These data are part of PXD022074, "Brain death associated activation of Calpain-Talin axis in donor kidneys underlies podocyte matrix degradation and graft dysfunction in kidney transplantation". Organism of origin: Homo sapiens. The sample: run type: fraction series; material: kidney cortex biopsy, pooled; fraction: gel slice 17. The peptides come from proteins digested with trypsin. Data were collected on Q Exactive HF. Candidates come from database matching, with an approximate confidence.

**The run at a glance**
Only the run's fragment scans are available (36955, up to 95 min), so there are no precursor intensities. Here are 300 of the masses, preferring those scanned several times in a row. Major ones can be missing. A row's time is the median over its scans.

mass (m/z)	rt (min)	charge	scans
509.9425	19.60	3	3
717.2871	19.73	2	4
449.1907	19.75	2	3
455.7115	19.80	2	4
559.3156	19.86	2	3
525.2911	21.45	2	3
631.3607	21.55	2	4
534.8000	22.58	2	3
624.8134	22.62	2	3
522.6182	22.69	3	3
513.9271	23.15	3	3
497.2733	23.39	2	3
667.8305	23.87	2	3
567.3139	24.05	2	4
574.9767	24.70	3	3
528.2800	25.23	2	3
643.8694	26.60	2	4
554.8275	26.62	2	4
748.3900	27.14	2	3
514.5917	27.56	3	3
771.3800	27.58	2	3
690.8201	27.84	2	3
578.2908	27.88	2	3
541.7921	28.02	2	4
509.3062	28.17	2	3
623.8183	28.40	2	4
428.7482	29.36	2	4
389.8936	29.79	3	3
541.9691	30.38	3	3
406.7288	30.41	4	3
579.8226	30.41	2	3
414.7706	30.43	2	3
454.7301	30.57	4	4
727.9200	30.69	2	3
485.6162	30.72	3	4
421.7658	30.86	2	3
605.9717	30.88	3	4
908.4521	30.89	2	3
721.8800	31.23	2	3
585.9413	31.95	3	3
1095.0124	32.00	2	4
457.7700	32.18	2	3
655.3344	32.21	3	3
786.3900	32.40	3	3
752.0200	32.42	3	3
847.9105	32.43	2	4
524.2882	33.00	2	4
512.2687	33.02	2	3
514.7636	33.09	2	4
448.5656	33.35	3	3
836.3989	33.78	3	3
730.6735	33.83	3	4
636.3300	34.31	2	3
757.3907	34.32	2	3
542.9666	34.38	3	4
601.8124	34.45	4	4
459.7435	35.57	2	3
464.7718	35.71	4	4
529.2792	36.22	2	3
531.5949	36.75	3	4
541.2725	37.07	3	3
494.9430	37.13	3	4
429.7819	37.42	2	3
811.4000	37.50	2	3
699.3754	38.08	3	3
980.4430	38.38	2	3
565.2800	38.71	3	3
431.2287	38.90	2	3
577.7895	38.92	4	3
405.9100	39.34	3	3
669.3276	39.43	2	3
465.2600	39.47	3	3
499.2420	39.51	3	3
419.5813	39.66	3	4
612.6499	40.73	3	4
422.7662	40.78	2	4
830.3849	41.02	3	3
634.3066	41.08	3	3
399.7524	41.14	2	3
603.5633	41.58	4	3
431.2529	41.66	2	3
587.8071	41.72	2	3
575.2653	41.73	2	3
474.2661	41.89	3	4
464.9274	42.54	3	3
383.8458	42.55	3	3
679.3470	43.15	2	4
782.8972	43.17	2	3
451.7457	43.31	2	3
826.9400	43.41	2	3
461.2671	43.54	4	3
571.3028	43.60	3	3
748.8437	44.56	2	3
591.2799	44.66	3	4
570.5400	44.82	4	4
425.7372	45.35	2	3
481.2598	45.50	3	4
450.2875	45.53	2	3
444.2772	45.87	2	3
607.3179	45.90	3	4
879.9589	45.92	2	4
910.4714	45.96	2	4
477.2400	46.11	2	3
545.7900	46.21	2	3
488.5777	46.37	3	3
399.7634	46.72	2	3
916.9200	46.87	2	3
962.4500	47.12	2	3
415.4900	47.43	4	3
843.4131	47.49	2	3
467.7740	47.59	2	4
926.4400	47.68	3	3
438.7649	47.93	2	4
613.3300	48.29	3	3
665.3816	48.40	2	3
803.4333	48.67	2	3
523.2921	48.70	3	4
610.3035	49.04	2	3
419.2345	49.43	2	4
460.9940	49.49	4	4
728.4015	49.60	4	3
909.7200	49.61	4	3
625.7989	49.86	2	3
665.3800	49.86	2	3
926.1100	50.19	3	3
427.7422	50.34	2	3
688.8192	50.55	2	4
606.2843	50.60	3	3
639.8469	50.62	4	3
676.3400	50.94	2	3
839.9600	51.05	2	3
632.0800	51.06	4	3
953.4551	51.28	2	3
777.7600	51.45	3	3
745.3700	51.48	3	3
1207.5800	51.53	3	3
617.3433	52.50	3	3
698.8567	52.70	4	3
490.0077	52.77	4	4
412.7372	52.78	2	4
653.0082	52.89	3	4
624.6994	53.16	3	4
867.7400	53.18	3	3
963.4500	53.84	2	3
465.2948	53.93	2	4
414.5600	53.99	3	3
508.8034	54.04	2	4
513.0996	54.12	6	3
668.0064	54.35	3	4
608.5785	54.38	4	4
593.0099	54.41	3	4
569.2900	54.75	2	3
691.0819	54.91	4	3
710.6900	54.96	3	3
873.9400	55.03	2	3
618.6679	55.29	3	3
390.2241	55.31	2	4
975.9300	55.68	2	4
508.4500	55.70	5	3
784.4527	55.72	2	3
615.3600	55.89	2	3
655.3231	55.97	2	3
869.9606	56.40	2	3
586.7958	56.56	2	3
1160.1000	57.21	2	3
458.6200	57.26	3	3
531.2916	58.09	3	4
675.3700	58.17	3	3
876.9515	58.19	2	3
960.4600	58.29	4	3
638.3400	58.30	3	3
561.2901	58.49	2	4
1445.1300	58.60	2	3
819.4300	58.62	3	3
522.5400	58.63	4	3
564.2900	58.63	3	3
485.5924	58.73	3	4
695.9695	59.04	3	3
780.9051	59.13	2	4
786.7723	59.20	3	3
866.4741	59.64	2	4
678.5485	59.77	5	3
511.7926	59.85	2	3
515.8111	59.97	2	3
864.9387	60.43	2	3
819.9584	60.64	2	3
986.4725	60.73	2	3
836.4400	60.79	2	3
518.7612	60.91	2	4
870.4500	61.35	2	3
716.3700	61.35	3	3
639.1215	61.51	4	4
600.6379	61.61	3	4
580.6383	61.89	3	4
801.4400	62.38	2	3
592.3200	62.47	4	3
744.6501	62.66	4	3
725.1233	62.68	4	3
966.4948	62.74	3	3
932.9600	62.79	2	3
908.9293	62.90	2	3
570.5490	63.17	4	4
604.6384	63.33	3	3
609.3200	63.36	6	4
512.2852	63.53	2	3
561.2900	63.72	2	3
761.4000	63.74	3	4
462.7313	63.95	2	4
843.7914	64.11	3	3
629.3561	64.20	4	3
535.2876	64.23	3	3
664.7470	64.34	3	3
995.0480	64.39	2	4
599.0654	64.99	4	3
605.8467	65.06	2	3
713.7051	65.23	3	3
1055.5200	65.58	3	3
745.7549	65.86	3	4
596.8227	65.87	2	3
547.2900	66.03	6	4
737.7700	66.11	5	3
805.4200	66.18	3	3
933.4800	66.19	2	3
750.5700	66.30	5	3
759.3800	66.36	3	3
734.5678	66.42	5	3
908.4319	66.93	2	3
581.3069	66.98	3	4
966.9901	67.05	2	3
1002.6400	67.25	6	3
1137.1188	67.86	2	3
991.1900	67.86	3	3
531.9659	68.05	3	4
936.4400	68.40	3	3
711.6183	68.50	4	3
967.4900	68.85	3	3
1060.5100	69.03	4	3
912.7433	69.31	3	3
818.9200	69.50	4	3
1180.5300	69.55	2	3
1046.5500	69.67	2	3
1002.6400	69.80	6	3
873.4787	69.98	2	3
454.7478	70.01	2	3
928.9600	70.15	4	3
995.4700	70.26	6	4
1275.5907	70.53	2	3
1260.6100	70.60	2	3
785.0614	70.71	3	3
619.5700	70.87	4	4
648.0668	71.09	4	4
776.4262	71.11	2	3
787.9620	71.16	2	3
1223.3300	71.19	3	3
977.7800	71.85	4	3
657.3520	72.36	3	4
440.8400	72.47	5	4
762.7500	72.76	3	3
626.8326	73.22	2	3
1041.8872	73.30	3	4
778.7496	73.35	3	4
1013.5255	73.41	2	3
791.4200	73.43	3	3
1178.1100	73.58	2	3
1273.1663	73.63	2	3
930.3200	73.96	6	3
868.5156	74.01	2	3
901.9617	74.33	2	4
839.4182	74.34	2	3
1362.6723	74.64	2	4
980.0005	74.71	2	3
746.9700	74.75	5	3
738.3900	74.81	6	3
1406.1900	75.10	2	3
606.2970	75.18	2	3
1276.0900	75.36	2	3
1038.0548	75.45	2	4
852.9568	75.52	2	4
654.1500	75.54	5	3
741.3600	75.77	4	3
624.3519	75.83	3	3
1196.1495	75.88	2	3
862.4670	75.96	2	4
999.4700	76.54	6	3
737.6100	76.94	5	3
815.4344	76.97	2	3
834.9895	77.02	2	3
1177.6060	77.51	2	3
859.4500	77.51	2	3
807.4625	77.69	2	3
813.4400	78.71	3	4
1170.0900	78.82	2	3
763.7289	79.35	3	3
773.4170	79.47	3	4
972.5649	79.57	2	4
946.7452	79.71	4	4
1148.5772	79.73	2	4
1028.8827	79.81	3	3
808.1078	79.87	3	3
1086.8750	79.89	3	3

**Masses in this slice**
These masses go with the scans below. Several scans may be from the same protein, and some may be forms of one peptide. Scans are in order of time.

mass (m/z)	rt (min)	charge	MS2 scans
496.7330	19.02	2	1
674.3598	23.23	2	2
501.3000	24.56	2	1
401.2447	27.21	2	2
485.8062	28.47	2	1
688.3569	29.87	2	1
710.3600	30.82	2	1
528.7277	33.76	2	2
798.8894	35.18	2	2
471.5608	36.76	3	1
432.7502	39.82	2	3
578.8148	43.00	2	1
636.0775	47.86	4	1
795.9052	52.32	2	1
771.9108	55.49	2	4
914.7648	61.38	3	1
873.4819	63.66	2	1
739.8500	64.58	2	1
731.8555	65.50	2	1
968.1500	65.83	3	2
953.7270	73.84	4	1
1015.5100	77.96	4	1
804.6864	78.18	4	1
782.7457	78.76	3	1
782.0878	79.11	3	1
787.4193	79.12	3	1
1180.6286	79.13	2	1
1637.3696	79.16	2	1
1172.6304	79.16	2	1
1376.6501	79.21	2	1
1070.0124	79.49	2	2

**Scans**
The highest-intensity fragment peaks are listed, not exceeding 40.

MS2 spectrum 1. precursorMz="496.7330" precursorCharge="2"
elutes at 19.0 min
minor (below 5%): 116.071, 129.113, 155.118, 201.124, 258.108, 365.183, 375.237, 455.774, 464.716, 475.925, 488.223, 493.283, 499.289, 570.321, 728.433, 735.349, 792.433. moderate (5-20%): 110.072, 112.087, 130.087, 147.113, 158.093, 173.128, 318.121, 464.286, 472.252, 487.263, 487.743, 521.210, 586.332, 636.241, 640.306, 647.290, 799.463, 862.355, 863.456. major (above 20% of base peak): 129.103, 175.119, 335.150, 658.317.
Likeliest peptide: ISRDADC[Carbamidomethyl]R (very high)
Source protein: Delta(3,5)-Delta(2,4)-dienoyl-CoA isomerase, mitochondrial (ECH1, Q13011)
Annotated peaks: 175.12 y1, 335.15 y2, 521.21 y4, 636.24 y5, 201.12 b2, 472.25 b4, 658.32 b6, 158.09 y1-NH3, 318.12 y2-NH3, 862.36 y7-NH3, 640.31 b6-H2O, 173.13 a2, 488.22 p-NH3²⁺, 112.09 imm(R-NH3), 129.11 imm(R)

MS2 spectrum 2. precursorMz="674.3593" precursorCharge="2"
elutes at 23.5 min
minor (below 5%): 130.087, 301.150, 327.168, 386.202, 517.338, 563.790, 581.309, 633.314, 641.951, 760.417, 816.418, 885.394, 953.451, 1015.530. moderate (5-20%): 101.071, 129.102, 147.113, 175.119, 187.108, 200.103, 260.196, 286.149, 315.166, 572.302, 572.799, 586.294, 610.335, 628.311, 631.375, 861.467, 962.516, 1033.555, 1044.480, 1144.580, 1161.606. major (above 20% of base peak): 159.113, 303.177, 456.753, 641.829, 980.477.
Likeliest peptide: SVQATTENKELK (very high)
Source protein: Delta(3,5)-Delta(2,4)-dienoyl-CoA isomerase, mitochondrial (ECH1, Q13011)
Annotated peaks: 147.11 y1, 260.20 y2, 517.34 y4, 631.38 y5, 760.42 y6, 861.47 y7, 962.52 y8, 1033.56 y9, 1161.61 y10, 581.31 y10²⁺, 187.11 b2, 315.17 b3, 386.20 b4, 129.10 y1-H2O, 130.09 y1-NH3, 1015.53 y9-H2O, 1144.58 y10-NH3, 572.30 y10-H2O²⁺, 572.80 y10-NH3²⁺, 159.11 a2, 301.15 internal QAT, 101.07 imm(Q)

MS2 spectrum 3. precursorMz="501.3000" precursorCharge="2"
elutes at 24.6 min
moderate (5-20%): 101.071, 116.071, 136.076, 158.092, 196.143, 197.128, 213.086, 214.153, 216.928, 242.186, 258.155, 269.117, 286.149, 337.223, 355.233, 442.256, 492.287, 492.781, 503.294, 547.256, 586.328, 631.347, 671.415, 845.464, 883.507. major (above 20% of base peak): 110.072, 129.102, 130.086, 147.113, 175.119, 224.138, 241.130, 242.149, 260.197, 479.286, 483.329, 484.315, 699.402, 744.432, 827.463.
Likeliest peptide: TRLQSLQR (high)
Source protein: Mitochondrial glutamate carrier 1 (SLC25A22, Q9H936)
Annotated peaks: 175.12 y1, 503.29 y4, 631.35 y5, 744.43 y6, 258.16 b2, 586.33 b5, 699.40 b6, 827.46 b7, 158.09 y1-NH3, 286.15 y2-NH3, 883.51 y7-NH3, 442.26 y7-NH3²⁺, 241.13 b2-NH3, 671.42 a6, 492.29 p-H2O²⁺, 492.78 p-NH3²⁺, 101.07 imm(Q)

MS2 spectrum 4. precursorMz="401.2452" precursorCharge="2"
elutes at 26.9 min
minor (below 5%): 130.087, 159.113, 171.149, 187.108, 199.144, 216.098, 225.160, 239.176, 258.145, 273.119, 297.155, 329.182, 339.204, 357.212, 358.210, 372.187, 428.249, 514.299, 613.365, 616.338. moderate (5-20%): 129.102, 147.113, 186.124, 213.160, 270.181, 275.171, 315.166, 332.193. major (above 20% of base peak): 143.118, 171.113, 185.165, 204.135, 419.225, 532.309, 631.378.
Likeliest peptide: AVVISGAGK (very high)
Source protein: Delta(3,5)-Delta(2,4)-dienoyl-CoA isomerase, mitochondrial (ECH1, Q13011)
Annotated peaks: 147.11 y1, 204.14 y2, 275.17 y3, 332.19 y4, 419.23 y5, 532.31 y6, 631.38 y7, 171.11 b2, 270.18 b3, 129.10 y1-H2O, 130.09 y1-NH3, 186.12 y2-H2O, 187.11 y2-NH3, 258.15 y3-NH3, 315.17 y4-NH3, 514.30 y6-H2O, 613.37 y7-H2O, 357.21 y8-NH3²⁺, 143.12 a2, 171.15 internal VV-CO, 185.17 internal VI-CO, 199.14 internal VV, 213.16 internal VI, 216.10 internal SGA, 273.12 internal SGAG, 329.18 internal ISGA

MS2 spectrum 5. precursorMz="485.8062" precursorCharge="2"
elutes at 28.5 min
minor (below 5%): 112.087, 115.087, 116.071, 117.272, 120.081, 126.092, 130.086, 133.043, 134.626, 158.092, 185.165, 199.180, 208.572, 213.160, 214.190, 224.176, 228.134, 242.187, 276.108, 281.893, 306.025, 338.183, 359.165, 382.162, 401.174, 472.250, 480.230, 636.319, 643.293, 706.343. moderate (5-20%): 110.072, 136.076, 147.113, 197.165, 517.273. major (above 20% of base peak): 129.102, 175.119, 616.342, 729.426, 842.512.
Likeliest peptide: KILVVQDR (very high)
Source protein: Nucleoside diphosphate-linked moiety X motif 6 (NUDT6, P53370)
Annotated peaks: 175.12 y1, 517.27 y4, 616.34 y5, 729.43 y6, 842.51 y7, 242.19 b2, 158.09 y1-NH3, 224.18 b2-H2O, 214.19 a2, 185.17 internal LV-CO, 213.16 internal LV, 228.13 internal VQ, 112.09 imm(R-NH3)

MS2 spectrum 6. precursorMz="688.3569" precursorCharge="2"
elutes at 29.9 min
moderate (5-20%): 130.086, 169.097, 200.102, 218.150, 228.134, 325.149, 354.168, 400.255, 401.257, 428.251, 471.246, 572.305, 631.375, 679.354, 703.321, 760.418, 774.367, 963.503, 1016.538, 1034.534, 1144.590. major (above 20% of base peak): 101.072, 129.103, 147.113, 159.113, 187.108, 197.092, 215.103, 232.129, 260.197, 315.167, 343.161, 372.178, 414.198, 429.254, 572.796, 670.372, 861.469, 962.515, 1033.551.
Compared with scan 2, the neutral mass is about 28.00 Da heavier. Shared peaks include scan 2's y1, y2, y5, y6, y7, y8 and y9. Shifted by that mass: scan 2's b2 to 215.10, b3 to 343.16, b4 to 414.20.
Likeliest peptide: [Formyl]-SVQATTENKELK (low); S[Formyl]VQATTENKELK (very low)
The doubt is over which residue is modified.
Source protein: Delta(3,5)-Delta(2,4)-dienoyl-CoA isomerase, mitochondrial (ECH1, Q13011)
Annotated peaks (first sequence): 147.11 y1, 260.20 y2, 631.38 y5, 760.42 y6, 861.47 y7, 962.52 y8, 1033.55 y9, 215.10 b2, 343.16 b3, 414.20 b4, 129.10 y1-H2O, 130.09 y1-NH3, 1144.59 y10-NH3, 572.31 y10-H2O²⁺, 572.80 y10-NH3²⁺, 197.09 b2-H2O, 325.15 b3-H2O, 187.11 a2, 315.17 a3, 679.35 p-H2O²⁺, 200.10 internal QA, 228.13 internal VQ, 101.07 imm(Q)

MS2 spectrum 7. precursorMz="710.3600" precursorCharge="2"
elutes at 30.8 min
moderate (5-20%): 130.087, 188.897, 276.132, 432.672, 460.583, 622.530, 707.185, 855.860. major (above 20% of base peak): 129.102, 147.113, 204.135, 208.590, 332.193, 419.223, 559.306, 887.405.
Likeliest peptide: DADC[Carbamidomethyl]RAVVISGAGK with an M+1 precursor (high)
Source protein: Delta(3,5)-Delta(2,4)-dienoyl-CoA isomerase, mitochondrial (ECH1, Q13011)
Annotated peaks: 147.11 y1, 204.14 y2, 332.19 y4, 419.22 y5, 559.31 y11²⁺, 887.41 b8, 129.10 y1-H2O, 130.09 y1-NH3

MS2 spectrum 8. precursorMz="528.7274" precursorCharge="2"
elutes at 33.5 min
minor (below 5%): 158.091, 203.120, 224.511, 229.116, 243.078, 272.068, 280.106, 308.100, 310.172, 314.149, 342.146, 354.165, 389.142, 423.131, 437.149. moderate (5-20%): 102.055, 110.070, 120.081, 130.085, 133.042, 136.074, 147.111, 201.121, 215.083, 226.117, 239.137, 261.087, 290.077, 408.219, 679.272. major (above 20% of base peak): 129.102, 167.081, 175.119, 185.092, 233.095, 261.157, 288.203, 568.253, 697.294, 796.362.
Likeliest peptide: EMVEC[Carbamidomethyl]FNK (very high)
Source protein: Delta(3,5)-Delta(2,4)-dienoyl-CoA isomerase, mitochondrial (ECH1, Q13011)
Annotated peaks: 147.11 y1, 261.16 y2, 408.22 y3, 568.25 y4, 697.29 y5, 796.36 y6, 261.09 b2, 129.10 y1-H2O, 130.09 y1-NH3, 243.08 b2-H2O, 342.15 b3-H2O, 102.06 a1, 233.10 a2, 437.15 internal EC[Carbamidomethyl]F, 120.08 imm(F), 133.04 imm(C(cam))

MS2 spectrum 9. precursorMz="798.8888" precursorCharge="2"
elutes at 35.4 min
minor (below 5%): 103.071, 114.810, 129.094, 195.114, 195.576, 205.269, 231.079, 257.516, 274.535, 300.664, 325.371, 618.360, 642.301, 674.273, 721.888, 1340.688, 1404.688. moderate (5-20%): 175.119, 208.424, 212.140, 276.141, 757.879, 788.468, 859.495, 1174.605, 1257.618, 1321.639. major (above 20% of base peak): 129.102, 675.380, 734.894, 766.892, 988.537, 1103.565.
Likeliest peptide: KM[Oxidation]M[Oxidation]ADEALGSGLVSR (very high)
Source protein: Delta(3,5)-Delta(2,4)-dienoyl-CoA isomerase, mitochondrial (ECH1, Q13011)
Annotated peaks: 175.12 y1, 618.36 y6, 675.38 y7, 788.47 y8, 859.50 y9, 988.54 y10, 1103.57 y11, 1174.61 y12, 1321.64 y13, 276.14 b2, 1404.69 y14-CH4SO, 212.14 b2-CH4SO, 766.89 p-CH4SO²⁺

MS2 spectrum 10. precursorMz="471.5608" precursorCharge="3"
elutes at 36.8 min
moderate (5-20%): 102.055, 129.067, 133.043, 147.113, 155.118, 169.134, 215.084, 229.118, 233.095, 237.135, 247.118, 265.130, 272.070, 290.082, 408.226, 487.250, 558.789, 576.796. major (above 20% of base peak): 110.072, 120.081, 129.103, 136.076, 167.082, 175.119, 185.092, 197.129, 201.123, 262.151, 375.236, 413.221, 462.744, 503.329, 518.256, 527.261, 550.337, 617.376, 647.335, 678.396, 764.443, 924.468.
Against scan 8, this peptide measures about 356.22 Da heavier. Moved by the same mass: scan 8's y1 to 503.33 (y4 here), y2 to 617.38 (y5 here), y3 to 764.44 (y6 here), y4 to 924.47 (y7 here).
Likeliest peptide: EMVEC[Carbamidomethyl]FNKISR (very high)
Source protein: Delta(3,5)-Delta(2,4)-dienoyl-CoA isomerase, mitochondrial (ECH1, Q13011)
Annotated peaks: 175.12 y1, 262.15 y2, 375.24 y3, 503.33 y4, 617.38 y5, 764.44 y6, 924.47 y7, 462.74 y7²⁺, 527.26 y8²⁺, 576.80 y9²⁺, 518.26 y8-H2O²⁺, 102.06 a1, 233.10 a2, 201.12 internal IS, 229.12 internal VE, 272.07 internal EC[Carbamidomethyl]-H2O, 290.08 internal EC[Carbamidomethyl], 120.08 imm(F), 133.04 imm(C(cam))

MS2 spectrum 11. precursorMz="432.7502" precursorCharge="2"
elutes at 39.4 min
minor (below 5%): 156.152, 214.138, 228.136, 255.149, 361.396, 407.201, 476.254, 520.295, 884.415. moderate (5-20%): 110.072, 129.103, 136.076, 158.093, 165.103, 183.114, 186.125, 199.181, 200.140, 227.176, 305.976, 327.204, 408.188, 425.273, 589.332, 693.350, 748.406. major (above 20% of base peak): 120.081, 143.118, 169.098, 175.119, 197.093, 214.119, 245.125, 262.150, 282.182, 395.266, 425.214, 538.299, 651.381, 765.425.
Likeliest peptide: VNLLYSR (very high)
Source protein: Delta(3,5)-Delta(2,4)-dienoyl-CoA isomerase, mitochondrial (ECH1, Q13011)
Annotated peaks: 175.12 y1, 262.15 y2, 425.21 y3, 538.30 y4, 651.38 y5, 765.43 y6, 214.12 b2, 327.20 b3, 158.09 y1-NH3, 245.13 y2-NH3, 407.20 y3-H2O, 408.19 y3-NH3, 748.41 y6-NH3, 197.09 b2-NH3, 186.13 a2, 199.18 internal LL-CO, 200.14 internal NL-CO, 227.18 internal LL, 228.14 internal NL, 136.08 imm(Y)

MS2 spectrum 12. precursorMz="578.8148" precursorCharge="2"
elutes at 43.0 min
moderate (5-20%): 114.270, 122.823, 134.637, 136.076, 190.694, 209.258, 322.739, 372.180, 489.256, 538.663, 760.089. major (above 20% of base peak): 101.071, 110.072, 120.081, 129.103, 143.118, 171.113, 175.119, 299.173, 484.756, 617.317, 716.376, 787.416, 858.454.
Likeliest peptide: GLQAAVQQWR (very high)
Source protein: Nucleoside diphosphate-linked moiety X motif 6 (NUDT6, P53370)
Annotated peaks: 175.12 y1, 489.26 y3, 617.32 y4, 716.38 y5, 787.42 y6, 858.45 y7, 171.11 b2, 299.17 b3, 143.12 a2, 101.07 imm(Q)

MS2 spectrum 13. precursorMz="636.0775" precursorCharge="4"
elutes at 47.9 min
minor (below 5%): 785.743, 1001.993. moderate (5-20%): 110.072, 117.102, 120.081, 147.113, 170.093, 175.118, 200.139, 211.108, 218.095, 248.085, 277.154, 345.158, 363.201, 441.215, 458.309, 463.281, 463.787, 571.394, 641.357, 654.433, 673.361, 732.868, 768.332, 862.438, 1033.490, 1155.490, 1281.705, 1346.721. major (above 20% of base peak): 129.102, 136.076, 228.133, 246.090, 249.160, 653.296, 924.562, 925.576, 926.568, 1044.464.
Likeliest peptide: AKYIYDSAFHPDTGEKM[Oxidation]ILIGR (high)
Source protein: Sideroflexin-1 (SFXN1, Q9H9B4)
Annotated peaks: 175.12 y1, 458.31 y4, 571.39 y5, 673.36 y12²⁺, 1033.49 y18²⁺, 200.14 b2, 363.20 b3, 654.43 y6-CH4SO, 641.36 y12-CH4SO²⁺, 110.07 imm(H), 120.08 imm(F), 136.08 imm(Y)

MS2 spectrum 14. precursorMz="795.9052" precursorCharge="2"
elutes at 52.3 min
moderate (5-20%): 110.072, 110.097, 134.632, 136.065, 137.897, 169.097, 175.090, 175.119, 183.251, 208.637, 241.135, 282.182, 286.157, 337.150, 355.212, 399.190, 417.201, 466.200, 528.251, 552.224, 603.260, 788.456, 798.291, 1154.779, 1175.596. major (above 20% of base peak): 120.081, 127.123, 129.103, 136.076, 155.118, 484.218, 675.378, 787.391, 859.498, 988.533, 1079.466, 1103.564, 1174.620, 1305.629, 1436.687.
Relative to scan 9, the neutral mass is about 5.97 Da lighter. Recurring here: that scan's y1, y7, y8, y9, y10, y11 and y12.
Likeliest peptide: [Delta:H(2)C(2)]-KMMADEALGSGLVSR (high)
Source protein: Delta(3,5)-Delta(2,4)-dienoyl-CoA isomerase, mitochondrial (ECH1, Q13011)
Annotated peaks: 175.12 y1, 675.38 y7, 788.46 y8, 859.50 y9, 988.53 y10, 1103.56 y11, 1174.62 y12, 1305.63 y13, 1436.69 y14, 155.12 b1, 286.16 b2, 417.20 b3, 603.26 b5, 399.19 b3-H2O, 127.12 a1, 787.39 p-NH3²⁺

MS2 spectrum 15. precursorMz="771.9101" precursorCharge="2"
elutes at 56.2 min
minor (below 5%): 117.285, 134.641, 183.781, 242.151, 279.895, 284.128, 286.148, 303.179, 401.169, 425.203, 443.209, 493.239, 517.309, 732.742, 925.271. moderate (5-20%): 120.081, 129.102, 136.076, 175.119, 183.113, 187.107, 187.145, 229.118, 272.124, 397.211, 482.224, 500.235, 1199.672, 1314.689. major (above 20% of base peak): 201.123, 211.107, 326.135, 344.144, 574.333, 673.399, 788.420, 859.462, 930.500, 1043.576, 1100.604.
Likeliest peptide: EVDVGLAADVGTLQR (very high)
Source protein: Delta(3,5)-Delta(2,4)-dienoyl-CoA isomerase, mitochondrial (ECH1, Q13011)
Annotated peaks: 175.12 y1, 303.18 y2, 517.31 y4, 574.33 y5, 673.40 y6, 788.42 y7, 859.46 y8, 930.50 y9, 1043.58 y10, 1100.60 y11, 1199.67 y12, 1314.69 y13, 229.12 b2, 344.14 b3, 443.21 b4, 500.24 b5, 286.15 y2-NH3, 211.11 b2-H2O, 326.14 b3-H2O, 425.20 b4-H2O, 482.22 b5-H2O, 201.12 a2, 242.15 internal LQ, 272.12 internal DVG

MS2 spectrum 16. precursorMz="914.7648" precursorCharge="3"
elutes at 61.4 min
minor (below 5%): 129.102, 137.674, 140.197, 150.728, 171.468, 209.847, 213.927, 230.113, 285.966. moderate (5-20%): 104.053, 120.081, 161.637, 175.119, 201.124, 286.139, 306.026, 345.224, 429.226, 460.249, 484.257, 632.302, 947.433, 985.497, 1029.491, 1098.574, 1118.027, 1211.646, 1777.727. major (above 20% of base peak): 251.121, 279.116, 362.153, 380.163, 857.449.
Likeliest peptide: MFTAGIDLM[Oxidation]DM[Oxidation]ASDILQPKGDDVAR (high)
Source protein: Delta(3,5)-Delta(2,4)-dienoyl-CoA isomerase, mitochondrial (ECH1, Q13011)
Annotated peaks: 175.12 y1, 345.22 y3, 460.25 y4, 632.30 y6, 857.45 y8, 429.23 y8²⁺, 985.50 y9, 1098.57 y10, 947.43 y17²⁺, 1118.03 y20²⁺, 279.12 b2, 380.16 b3, 484.26 y9-H2O²⁺, 362.15 b3-H2O, 251.12 a2, 230.11 internal TAG, 286.14 internal GID, 104.05 imm(M), 120.08 imm(F)

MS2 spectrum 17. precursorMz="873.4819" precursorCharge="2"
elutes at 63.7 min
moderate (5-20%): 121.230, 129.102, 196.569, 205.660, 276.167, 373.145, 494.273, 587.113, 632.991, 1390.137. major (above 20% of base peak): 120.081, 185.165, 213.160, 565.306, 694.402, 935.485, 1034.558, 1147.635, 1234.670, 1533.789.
Likeliest peptide: VIGNQSLVNE[Methyl]LAFTAR (low)
Source protein: Delta(3,5)-Delta(2,4)-dienoyl-CoA isomerase, mitochondrial (ECH1, Q13011), if the peptide is right
Annotated peaks: 494.27 y4, 565.31 y5, 935.49 y8, 1034.56 y9, 1147.64 y10, 1234.67 y11, 1533.79 y14, 213.16 b2, 185.17 a2, 120.08 imm(F)

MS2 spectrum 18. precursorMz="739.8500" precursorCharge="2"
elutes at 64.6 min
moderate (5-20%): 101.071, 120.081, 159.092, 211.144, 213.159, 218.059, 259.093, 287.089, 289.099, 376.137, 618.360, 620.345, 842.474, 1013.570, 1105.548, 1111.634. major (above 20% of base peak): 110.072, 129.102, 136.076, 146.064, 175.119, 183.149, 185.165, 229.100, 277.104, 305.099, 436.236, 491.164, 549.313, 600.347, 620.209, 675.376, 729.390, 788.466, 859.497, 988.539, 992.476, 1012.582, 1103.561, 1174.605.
Compared with scan 14, the neutral mass is about 112.11 Da lighter. Shared peaks include scan 14's y1, y7, y8, y9, y10, y11 and y12. Moved by the same mass: scan 14's b3 to 305.10 (b2 here).
Likeliest peptide: [Delta:H(2)C(2)]-MM[Oxidation]ADEALGSGLVSR (moderate); [Delta:H(2)C(2)]-M[Oxidation]MADEALGSGLVSR (very low)
The doubt is over which residue is modified.
Source protein: Delta(3,5)-Delta(2,4)-dienoyl-CoA isomerase, mitochondrial (ECH1, Q13011)
Annotated peaks (first sequence): 175.12 y1, 618.36 y6, 675.38 y7, 788.47 y8, 859.50 y9, 988.54 y10, 1103.56 y11, 1174.61 y12, 305.10 b2, 376.14 b3, 491.16 b4, 620.21 b5, 600.35 y6-H2O, 842.47 y9-NH3, 287.09 b2-H2O, 277.10 a2, 185.17 internal LV-CO, 213.16 internal LV

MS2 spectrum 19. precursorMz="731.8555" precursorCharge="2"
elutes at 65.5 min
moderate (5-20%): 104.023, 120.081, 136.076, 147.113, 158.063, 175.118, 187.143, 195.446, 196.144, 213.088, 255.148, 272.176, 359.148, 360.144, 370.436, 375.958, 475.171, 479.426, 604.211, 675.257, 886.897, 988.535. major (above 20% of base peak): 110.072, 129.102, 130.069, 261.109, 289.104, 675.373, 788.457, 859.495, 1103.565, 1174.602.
Against scan 14, this peptide measures about 128.10 Da lighter. Recurring here: scan 14's y1, y7, y8, y9, y10, y11 and y12. Shifted by that mass: scan 14's b2 to 158.06 (b1 here), b3 to 289.10 (b2 here), b5 to 475.17 (b4 here).
Likeliest peptide: [Delta:H(2)C(2)]-MMADEALGSGLVSR (high)
Source protein: Delta(3,5)-Delta(2,4)-dienoyl-CoA isomerase, mitochondrial (ECH1, Q13011)
Annotated peaks: 175.12 y1, 675.37 y7, 788.46 y8, 859.50 y9, 988.54 y10, 1103.57 y11, 1174.60 y12, 158.06 b1, 289.10 b2, 360.14 b3, 475.17 b4, 604.21 b5, 675.26 b6, 130.07 a1, 261.11 a2

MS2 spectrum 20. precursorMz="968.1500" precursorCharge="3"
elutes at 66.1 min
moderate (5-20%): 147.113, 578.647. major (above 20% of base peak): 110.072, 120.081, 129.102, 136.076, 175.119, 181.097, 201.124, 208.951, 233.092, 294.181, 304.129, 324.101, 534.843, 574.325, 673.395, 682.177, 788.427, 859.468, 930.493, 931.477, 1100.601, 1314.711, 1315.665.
Likeliest peptide: YC[Carbamidomethyl]AQDAFFQVKEVDVGLAADVGTLQR with an M+2 precursor (high)
Source protein: Delta(3,5)-Delta(2,4)-dienoyl-CoA isomerase, mitochondrial (ECH1, Q13011)
Annotated peaks: 175.12 y1, 574.33 y5, 673.40 y6, 788.43 y7, 859.47 y8, 930.49 y9, 1100.60 y11, 1314.71 y13, 324.10 b2, 120.08 imm(F), 136.08 imm(Y)

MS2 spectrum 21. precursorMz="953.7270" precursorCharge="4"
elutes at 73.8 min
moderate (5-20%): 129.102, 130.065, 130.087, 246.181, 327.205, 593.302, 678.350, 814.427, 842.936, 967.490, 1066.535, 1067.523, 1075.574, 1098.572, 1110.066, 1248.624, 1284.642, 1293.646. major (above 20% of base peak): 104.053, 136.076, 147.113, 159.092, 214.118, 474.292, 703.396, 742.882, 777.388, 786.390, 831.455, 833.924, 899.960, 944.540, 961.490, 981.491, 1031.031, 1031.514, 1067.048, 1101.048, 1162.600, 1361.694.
Likeliest peptide: VNLLYSRDHSVAESLNYVASWNMSMLQTQDLVK (very high)
Source protein: Delta(3,5)-Delta(2,4)-dienoyl-CoA isomerase, mitochondrial (ECH1, Q13011)
Annotated peaks: 147.11 y1, 246.18 y2, 474.29 y4, 703.40 y6, 831.46 y7, 944.54 y8, 1075.57 y9, 1162.60 y10, 1293.65 y11, 214.12 b2, 327.21 b3, 1098.57 b9, 593.30 b10²⁺, 678.35 b12²⁺, 742.88 b13²⁺, 786.39 b14²⁺, 842.94 b15²⁺, 899.96 b16²⁺, 981.49 b17²⁺, 1031.03 b18²⁺, 1066.54 b19²⁺, 1110.07 b20²⁺, 129.10 y1-H2O, 130.09 y1-NH3, 814.43 y7-NH3, 777.39 b14-H2O²⁺, 833.92 b15-H2O²⁺, 1101.05 b20-H2O²⁺, 104.05 imm(M), 136.08 imm(Y), 159.09 imm(W)

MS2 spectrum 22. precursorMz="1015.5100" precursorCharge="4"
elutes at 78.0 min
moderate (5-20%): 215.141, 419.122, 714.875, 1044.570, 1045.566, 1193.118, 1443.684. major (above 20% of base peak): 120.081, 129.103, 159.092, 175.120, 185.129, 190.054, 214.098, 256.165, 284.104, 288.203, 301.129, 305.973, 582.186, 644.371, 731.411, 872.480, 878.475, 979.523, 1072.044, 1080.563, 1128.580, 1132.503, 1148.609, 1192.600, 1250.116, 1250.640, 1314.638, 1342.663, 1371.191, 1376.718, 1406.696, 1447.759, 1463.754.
Likeliest peptide: WNTDNTLGTEIAIEDQIC[Carbamidomethyl]QGLKLTFDTTFSPNTGKK with an M+2 precursor (high)
Source protein: Non-selective voltage-gated ion channel VDAC2 (VDAC2, P45880)
Annotated peaks: 644.37 y6, 731.41 y7, 878.48 y8, 979.52 y9, 1080.56 y10, 1342.66 y12, 1443.68 y13, 1072.04 y19²⁺, 1128.58 y20²⁺, 1192.60 y21²⁺, 1250.12 y22²⁺, 1314.64 y23²⁺, 1371.19 y24²⁺, 1406.70 y25²⁺, 301.13 b2, 1132.50 b10, 129.10 y1-H2O, 284.10 b2-NH3, 185.13 internal IA, 215.14 internal TL, 120.08 imm(F), 159.09 imm(W)

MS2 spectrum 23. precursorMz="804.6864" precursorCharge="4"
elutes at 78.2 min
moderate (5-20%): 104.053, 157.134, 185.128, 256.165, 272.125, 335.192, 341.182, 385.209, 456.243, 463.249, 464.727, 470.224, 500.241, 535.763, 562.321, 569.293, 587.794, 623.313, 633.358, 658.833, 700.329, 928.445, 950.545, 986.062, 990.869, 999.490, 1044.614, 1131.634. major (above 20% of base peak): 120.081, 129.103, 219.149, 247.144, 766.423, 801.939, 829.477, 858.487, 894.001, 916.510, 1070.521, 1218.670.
Likeliest peptide: VFPDKEVMLDAALALAAEISSKSPVAVQSTK (very high)
Source protein: Delta(3,5)-Delta(2,4)-dienoyl-CoA isomerase, mitochondrial (ECH1, Q13011)
Annotated peaks: 335.19 y3, 463.25 y4, 562.32 y5, 633.36 y6, 829.48 y8, 916.51 y9, 1044.61 y10, 1131.63 y11, 1218.67 y12, 766.42 y15²⁺, 801.94 y16²⁺, 858.49 y17²⁺, 894.00 y18²⁺, 950.55 y19²⁺, 986.06 y20²⁺, 247.14 b2, 587.79 b10²⁺, 623.31 b11²⁺, 658.83 b12²⁺, 129.10 y1-H2O, 219.15 a2, 157.13 internal AL-CO, 185.13 internal AL, 256.17 internal AAL, 272.13 internal AAE, 341.18 internal PDK, 385.21 internal LAAE, 470.22 internal PDKE, 569.29 internal PDKEV, 104.05 imm(M), 120.08 imm(F)

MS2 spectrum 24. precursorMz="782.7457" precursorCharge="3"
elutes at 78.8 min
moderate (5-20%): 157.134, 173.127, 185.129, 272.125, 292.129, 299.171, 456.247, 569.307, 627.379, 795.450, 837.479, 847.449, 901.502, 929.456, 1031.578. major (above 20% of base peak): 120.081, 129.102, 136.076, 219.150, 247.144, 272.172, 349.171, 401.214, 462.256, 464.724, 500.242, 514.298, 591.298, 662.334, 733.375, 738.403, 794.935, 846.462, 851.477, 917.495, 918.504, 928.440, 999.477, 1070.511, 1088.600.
Likeliest peptide: VFPDKEVMLDAALALAAEISS[Formyl]K (very low); VFPDKEVMLDAALALAAEIS[Formyl]SK (very low)
The doubt is over which residue is modified.
Source protein: Delta(3,5)-Delta(2,4)-dienoyl-CoA isomerase, mitochondrial (ECH1, Q13011), if the peptide is right
Annotated peaks (first sequence): 349.17 y3, 462.26 y4, 591.30 y5, 662.33 y6, 733.38 y7, 846.46 y8, 917.50 y9, 247.14 b2, 129.10 y1-H2O, 569.31 b5-H2O, 929.46 b8-NH3, 219.15 a2, 157.13 internal AL-CO, 185.13 internal AL, 272.13 internal AAE, 120.08 imm(F)

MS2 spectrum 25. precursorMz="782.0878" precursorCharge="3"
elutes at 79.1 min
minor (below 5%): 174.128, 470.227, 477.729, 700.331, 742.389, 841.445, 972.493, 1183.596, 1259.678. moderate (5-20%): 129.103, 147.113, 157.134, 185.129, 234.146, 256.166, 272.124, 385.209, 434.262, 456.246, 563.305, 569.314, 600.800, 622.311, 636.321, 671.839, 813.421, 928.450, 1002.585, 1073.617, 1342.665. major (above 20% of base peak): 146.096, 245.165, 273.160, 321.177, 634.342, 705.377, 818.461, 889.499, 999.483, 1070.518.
Likeliest peptide: [Delta:H(2)C(2)]-VFPDKEVMLDAALALAAEISSK (moderate)
Source protein: Delta(3,5)-Delta(2,4)-dienoyl-CoA isomerase, mitochondrial (ECH1, Q13011), if the peptide is right
Annotated peaks: 147.11 y1, 234.15 y2, 321.18 y3, 434.26 y4, 563.31 y5, 634.34 y6, 705.38 y7, 818.46 y8, 889.50 y9, 1002.59 y10, 1073.62 y11, 1259.68 y13, 273.16 b2, 841.45 b7, 972.49 b8, 600.80 b10²⁺, 636.32 b11²⁺, 1342.67 b12, 671.84 b12²⁺, 129.10 y1-H2O, 245.17 a2, 157.13 internal AL-CO, 185.13 internal AL, 256.17 internal AAL, 272.12 internal AAE, 385.21 internal LAAE, 470.23 internal PDKE, 700.33 internal PDKEVM

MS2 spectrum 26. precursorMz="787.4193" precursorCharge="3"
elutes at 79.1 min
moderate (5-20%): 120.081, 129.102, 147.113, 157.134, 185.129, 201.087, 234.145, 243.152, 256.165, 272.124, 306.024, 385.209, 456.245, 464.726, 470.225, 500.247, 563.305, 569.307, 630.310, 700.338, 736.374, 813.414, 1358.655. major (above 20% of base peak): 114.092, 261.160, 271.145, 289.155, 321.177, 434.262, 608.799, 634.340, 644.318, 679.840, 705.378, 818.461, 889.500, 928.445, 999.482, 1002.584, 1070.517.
Likeliest peptide: [Acetyl]-VFPDKEVMLDAALALAAEISSK (moderate)
Source protein: Delta(3,5)-Delta(2,4)-dienoyl-CoA isomerase, mitochondrial (ECH1, Q13011), if the peptide is right
Annotated peaks: 147.11 y1, 234.15 y2, 321.18 y3, 434.26 y4, 563.31 y5, 634.34 y6, 705.38 y7, 818.46 y8, 889.50 y9, 1002.58 y10, 289.16 b2, 608.80 b10²⁺, 644.32 b11²⁺, 1358.66 b12, 679.84 b12²⁺, 736.37 b13²⁺, 129.10 y1-H2O, 271.15 b2-H2O, 114.09 a1, 261.16 a2, 157.13 internal AL-CO, 185.13 internal AL, 201.09 internal AE, 256.17 internal AAL, 272.12 internal AAE, 385.21 internal LAAE, 470.23 internal PDKE, 700.34 internal PDKEVM, 120.08 imm(F)

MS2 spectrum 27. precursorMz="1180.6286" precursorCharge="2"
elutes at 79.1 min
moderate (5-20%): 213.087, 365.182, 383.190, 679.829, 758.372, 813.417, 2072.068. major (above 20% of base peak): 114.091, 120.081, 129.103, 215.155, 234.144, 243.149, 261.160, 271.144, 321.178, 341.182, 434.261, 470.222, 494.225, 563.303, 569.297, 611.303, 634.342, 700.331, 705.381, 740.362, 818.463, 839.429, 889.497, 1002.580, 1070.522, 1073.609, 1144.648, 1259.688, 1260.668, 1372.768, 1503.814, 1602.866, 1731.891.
Likeliest peptide: [Acetyl]-VFPDKEVMLDAALALAAEISSK (low); VFPDK[Acetyl]EVMLDAALALAAEISSK (low)
The doubt is over which residue is modified.
Source protein: Delta(3,5)-Delta(2,4)-dienoyl-CoA isomerase, mitochondrial (ECH1, Q13011)
Annotated peaks (first sequence): 234.14 y2, 321.18 y3, 434.26 y4, 563.30 y5, 634.34 y6, 705.38 y7, 818.46 y8, 889.50 y9, 1002.58 y10, 1073.61 y11, 1144.65 y12, 1259.69 y13, 1372.77 y14, 1503.81 y15, 1602.87 y16, 1731.89 y17, 2072.07 y20, 758.37 b6, 679.83 b12²⁺, 129.10 y1-H2O, 271.14 b2-H2O, 740.36 b6-H2O, 839.43 b7-H2O, 114.09 a1, 261.16 a2, 213.09 internal PD, 341.18 internal PDK, 470.22 internal PDKE, 569.30 internal PDKEV, 700.33 internal PDKEVM, 120.08 imm(F)

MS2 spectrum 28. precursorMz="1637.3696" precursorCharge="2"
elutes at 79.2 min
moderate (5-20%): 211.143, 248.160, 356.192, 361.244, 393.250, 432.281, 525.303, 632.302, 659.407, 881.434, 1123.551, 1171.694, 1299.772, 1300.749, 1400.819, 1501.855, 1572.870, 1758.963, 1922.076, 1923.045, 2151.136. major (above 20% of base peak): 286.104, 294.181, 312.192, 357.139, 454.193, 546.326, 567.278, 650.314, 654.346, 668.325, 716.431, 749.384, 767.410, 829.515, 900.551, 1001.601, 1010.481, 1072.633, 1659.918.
Likeliest peptide: [Delta:H(2)C(2)]-SGDAPLTVNELGTAYVSATTGAVATALGLNALTK (high)
Source protein: Sideroflexin-1 (SFXN1, Q9H9B4)
Annotated peaks: 248.16 y2, 361.24 y3, 432.28 y4, 546.33 y5, 659.41 y6, 716.43 y7, 829.52 y8, 900.55 y9, 1001.60 y10, 1072.63 y11, 1171.69 y12, 1299.77 y14, 1400.82 y15, 1501.86 y16, 1572.87 y17, 1659.92 y18, 1758.96 y19, 1922.08 y20, 2151.14 y23, 286.10 b3, 357.14 b4, 454.19 b5, 567.28 b6, 668.33 b7, 881.43 b9, 1010.48 b10, 1123.55 b11, 650.31 b7-H2O, 749.38 b8-H2O, 211.14 internal PL, 294.18 internal PLT-H2O, 312.19 internal PLT, 356.19 internal GLNA, 525.30 internal PLTVN, 654.35 internal PLTVNE

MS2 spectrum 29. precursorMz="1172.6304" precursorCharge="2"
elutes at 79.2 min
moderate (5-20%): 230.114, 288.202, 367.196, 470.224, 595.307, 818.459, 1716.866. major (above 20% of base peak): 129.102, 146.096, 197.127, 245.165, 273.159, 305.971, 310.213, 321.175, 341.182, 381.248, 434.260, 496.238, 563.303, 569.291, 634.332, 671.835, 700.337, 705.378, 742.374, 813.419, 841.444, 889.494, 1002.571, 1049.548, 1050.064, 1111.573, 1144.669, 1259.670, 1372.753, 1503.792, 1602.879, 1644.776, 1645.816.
Likeliest peptide: [Delta:H(2)C(2)]-VFPDKEVMLDAALALAAEISSK (moderate)
Source protein: Delta(3,5)-Delta(2,4)-dienoyl-CoA isomerase, mitochondrial (ECH1, Q13011), if the peptide is right
Annotated peaks: 321.18 y3, 434.26 y4, 563.30 y5, 634.33 y6, 705.38 y7, 818.46 y8, 889.49 y9, 1002.57 y10, 1144.67 y12, 1259.67 y13, 1372.75 y14, 1503.79 y15, 1602.88 y16, 273.16 b2, 742.37 b6, 841.44 b7, 671.84 b12²⁺, 129.10 y1-H2O, 245.17 a2, 341.18 internal PDK, 470.22 internal PDKE, 569.29 internal PDKEV

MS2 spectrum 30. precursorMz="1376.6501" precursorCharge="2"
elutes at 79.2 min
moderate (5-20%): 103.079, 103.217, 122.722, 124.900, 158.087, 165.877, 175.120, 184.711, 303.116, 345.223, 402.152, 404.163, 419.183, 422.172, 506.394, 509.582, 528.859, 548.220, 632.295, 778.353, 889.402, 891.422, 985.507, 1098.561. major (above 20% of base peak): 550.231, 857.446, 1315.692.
Likeliest peptide: [Acetyl]-MFTAGIDLMDMASDILQPKGDDVAR (low)
Source protein: Delta(3,5)-Delta(2,4)-dienoyl-CoA isomerase, mitochondrial (ECH1, Q13011), if the peptide is right
Annotated peaks: 175.12 y1, 345.22 y3, 632.30 y6, 857.45 y8, 985.51 y9, 422.17 b3, 550.23 b5, 778.35 b7, 891.42 b8, 303.12 b2-H2O, 404.16 b3-H2O

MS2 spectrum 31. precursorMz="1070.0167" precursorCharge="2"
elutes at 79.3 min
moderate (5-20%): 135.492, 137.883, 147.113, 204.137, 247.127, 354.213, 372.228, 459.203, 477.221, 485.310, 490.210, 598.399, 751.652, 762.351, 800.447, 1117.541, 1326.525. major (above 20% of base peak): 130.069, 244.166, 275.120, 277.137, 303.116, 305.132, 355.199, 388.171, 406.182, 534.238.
Likeliest peptide: [Delta:H(2)C(2)]-MFTAGIDLM[Oxidation]DMASDILQPK (moderate); [Delta:H(2)C(2)]-MFTAGIDLMDM[Oxidation]ASDILQPK (very low)
The doubt is over which residue is modified.
Source protein: Delta(3,5)-Delta(2,4)-dienoyl-CoA isomerase, mitochondrial (ECH1, Q13011)
Annotated peaks (first sequence): 147.11 y1, 244.17 y2, 372.23 y3, 485.31 y4, 598.40 y5, 800.45 y7, 1117.54 y10, 305.13 b2, 406.18 b3, 477.22 b4, 534.24 b5, 762.35 b7, 354.21 y3-H2O, 355.20 y3-NH3, 388.17 b3-H2O, 459.20 b4-H2O, 130.07 a1, 277.14 a2

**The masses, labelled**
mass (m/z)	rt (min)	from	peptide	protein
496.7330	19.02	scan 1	ISRDADC[Carbamidomethyl]R	ECH1
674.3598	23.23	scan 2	SVQATTENKELK	ECH1
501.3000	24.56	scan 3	TRLQSLQR	SLC25A22
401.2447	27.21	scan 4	AVVISGAGK	ECH1
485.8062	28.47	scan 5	KILVVQDR	NUDT6
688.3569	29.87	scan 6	[Formyl]-SVQATTENKELK (site uncertain)	ECH1
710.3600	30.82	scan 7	DADC[Carbamidomethyl]RAVVISGAGK with an M+1 precursor	ECH1
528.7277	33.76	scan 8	EMVEC[Carbamidomethyl]FNK	ECH1
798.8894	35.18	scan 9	KM[Oxidation]M[Oxidation]ADEALGSGLVSR	ECH1
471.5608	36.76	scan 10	EMVEC[Carbamidomethyl]FNKISR	ECH1
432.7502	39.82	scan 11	VNLLYSR	ECH1
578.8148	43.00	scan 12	GLQAAVQQWR	NUDT6
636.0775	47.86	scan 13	AKYIYDSAFHPDTGEKM[Oxidation]ILIGR	SFXN1
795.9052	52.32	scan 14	[Delta:H(2)C(2)]-KMMADEALGSGLVSR	ECH1
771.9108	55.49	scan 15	EVDVGLAADVGTLQR	ECH1
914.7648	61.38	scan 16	MFTAGIDLM[Oxidation]DM[Oxidation]ASDILQPKGDDVAR	ECH1
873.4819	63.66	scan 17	VIGNQSLVNE[Methyl]LAFTAR (only a guess)	ECH1, if the peptide is right
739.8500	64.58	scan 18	[Delta:H(2)C(2)]-MM[Oxidation]ADEALGSGLVSR (site uncertain)	ECH1
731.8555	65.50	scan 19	[Delta:H(2)C(2)]-MMADEALGSGLVSR	ECH1
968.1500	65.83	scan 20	YC[Carbamidomethyl]AQDAFFQVKEVDVGLAADVGTLQR with an M+2 precursor	ECH1
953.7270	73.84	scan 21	VNLLYSRDHSVAESLNYVASWNMSMLQTQDLVK	ECH1
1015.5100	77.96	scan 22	WNTDNTLGTEIAIEDQIC[Carbamidomethyl]QGLKLTFDTTFSPNTGKK with an M+2 precursor	VDAC2
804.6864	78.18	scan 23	VFPDKEVMLDAALALAAEISSKSPVAVQSTK	ECH1
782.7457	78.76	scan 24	VFPDKEVMLDAALALAAEISS[Formyl]K (only a guess)	ECH1, if the peptide is right
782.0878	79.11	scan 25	[Delta:H(2)C(2)]-VFPDKEVMLDAALALAAEISSK (uncertain)	ECH1, if the peptide is right
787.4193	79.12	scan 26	[Acetyl]-VFPDKEVMLDAALALAAEISSK (uncertain)	ECH1, if the peptide is right
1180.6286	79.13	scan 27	[Acetyl]-VFPDKEVMLDAALALAAEISSK (site uncertain)	ECH1
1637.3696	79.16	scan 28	[Delta:H(2)C(2)]-SGDAPLTVNELGTAYVSATTGAVATALGLNALTK	SFXN1
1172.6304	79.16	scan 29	[Delta:H(2)C(2)]-VFPDKEVMLDAALALAAEISSK (uncertain)	ECH1, if the peptide is right
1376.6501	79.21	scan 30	[Acetyl]-MFTAGIDLMDMASDILQPKGDDVAR (only a guess)	ECH1, if the peptide is right
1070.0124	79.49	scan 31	[Delta:H(2)C(2)]-MFTAGIDLM[Oxidation]DMASDILQPK (site uncertain)	ECH1

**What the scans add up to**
- Scans 1, 2, 4, 6, 7, 8, 9, 10, 11, 14, 15, 16, 18, 19, 20, 21, 23, 27 and 31: 16 peptides of Delta(3,5)-Delta(2,4)-dienoyl-CoA isomerase, mitochondrial (ECH1, Q13011). These scans cover residues 88-137, 186-211 and 231-321 of its 328 residues. Scans 17, 24, 25, 26, 29 and 30 may belong here too.
- Scans 5 and 12: 2 peptides of Nucleoside diphosphate-linked moiety X motif 6 (NUDT6, P53370). These scans cover residues 77-86 and 157-164 of its 316 residues.
- Scans 13 and 28: 2 peptides of Sideroflexin-1 (SFXN1, Q9H9B4). These scans cover residues 71-92 and 137-170 of its 322 residues.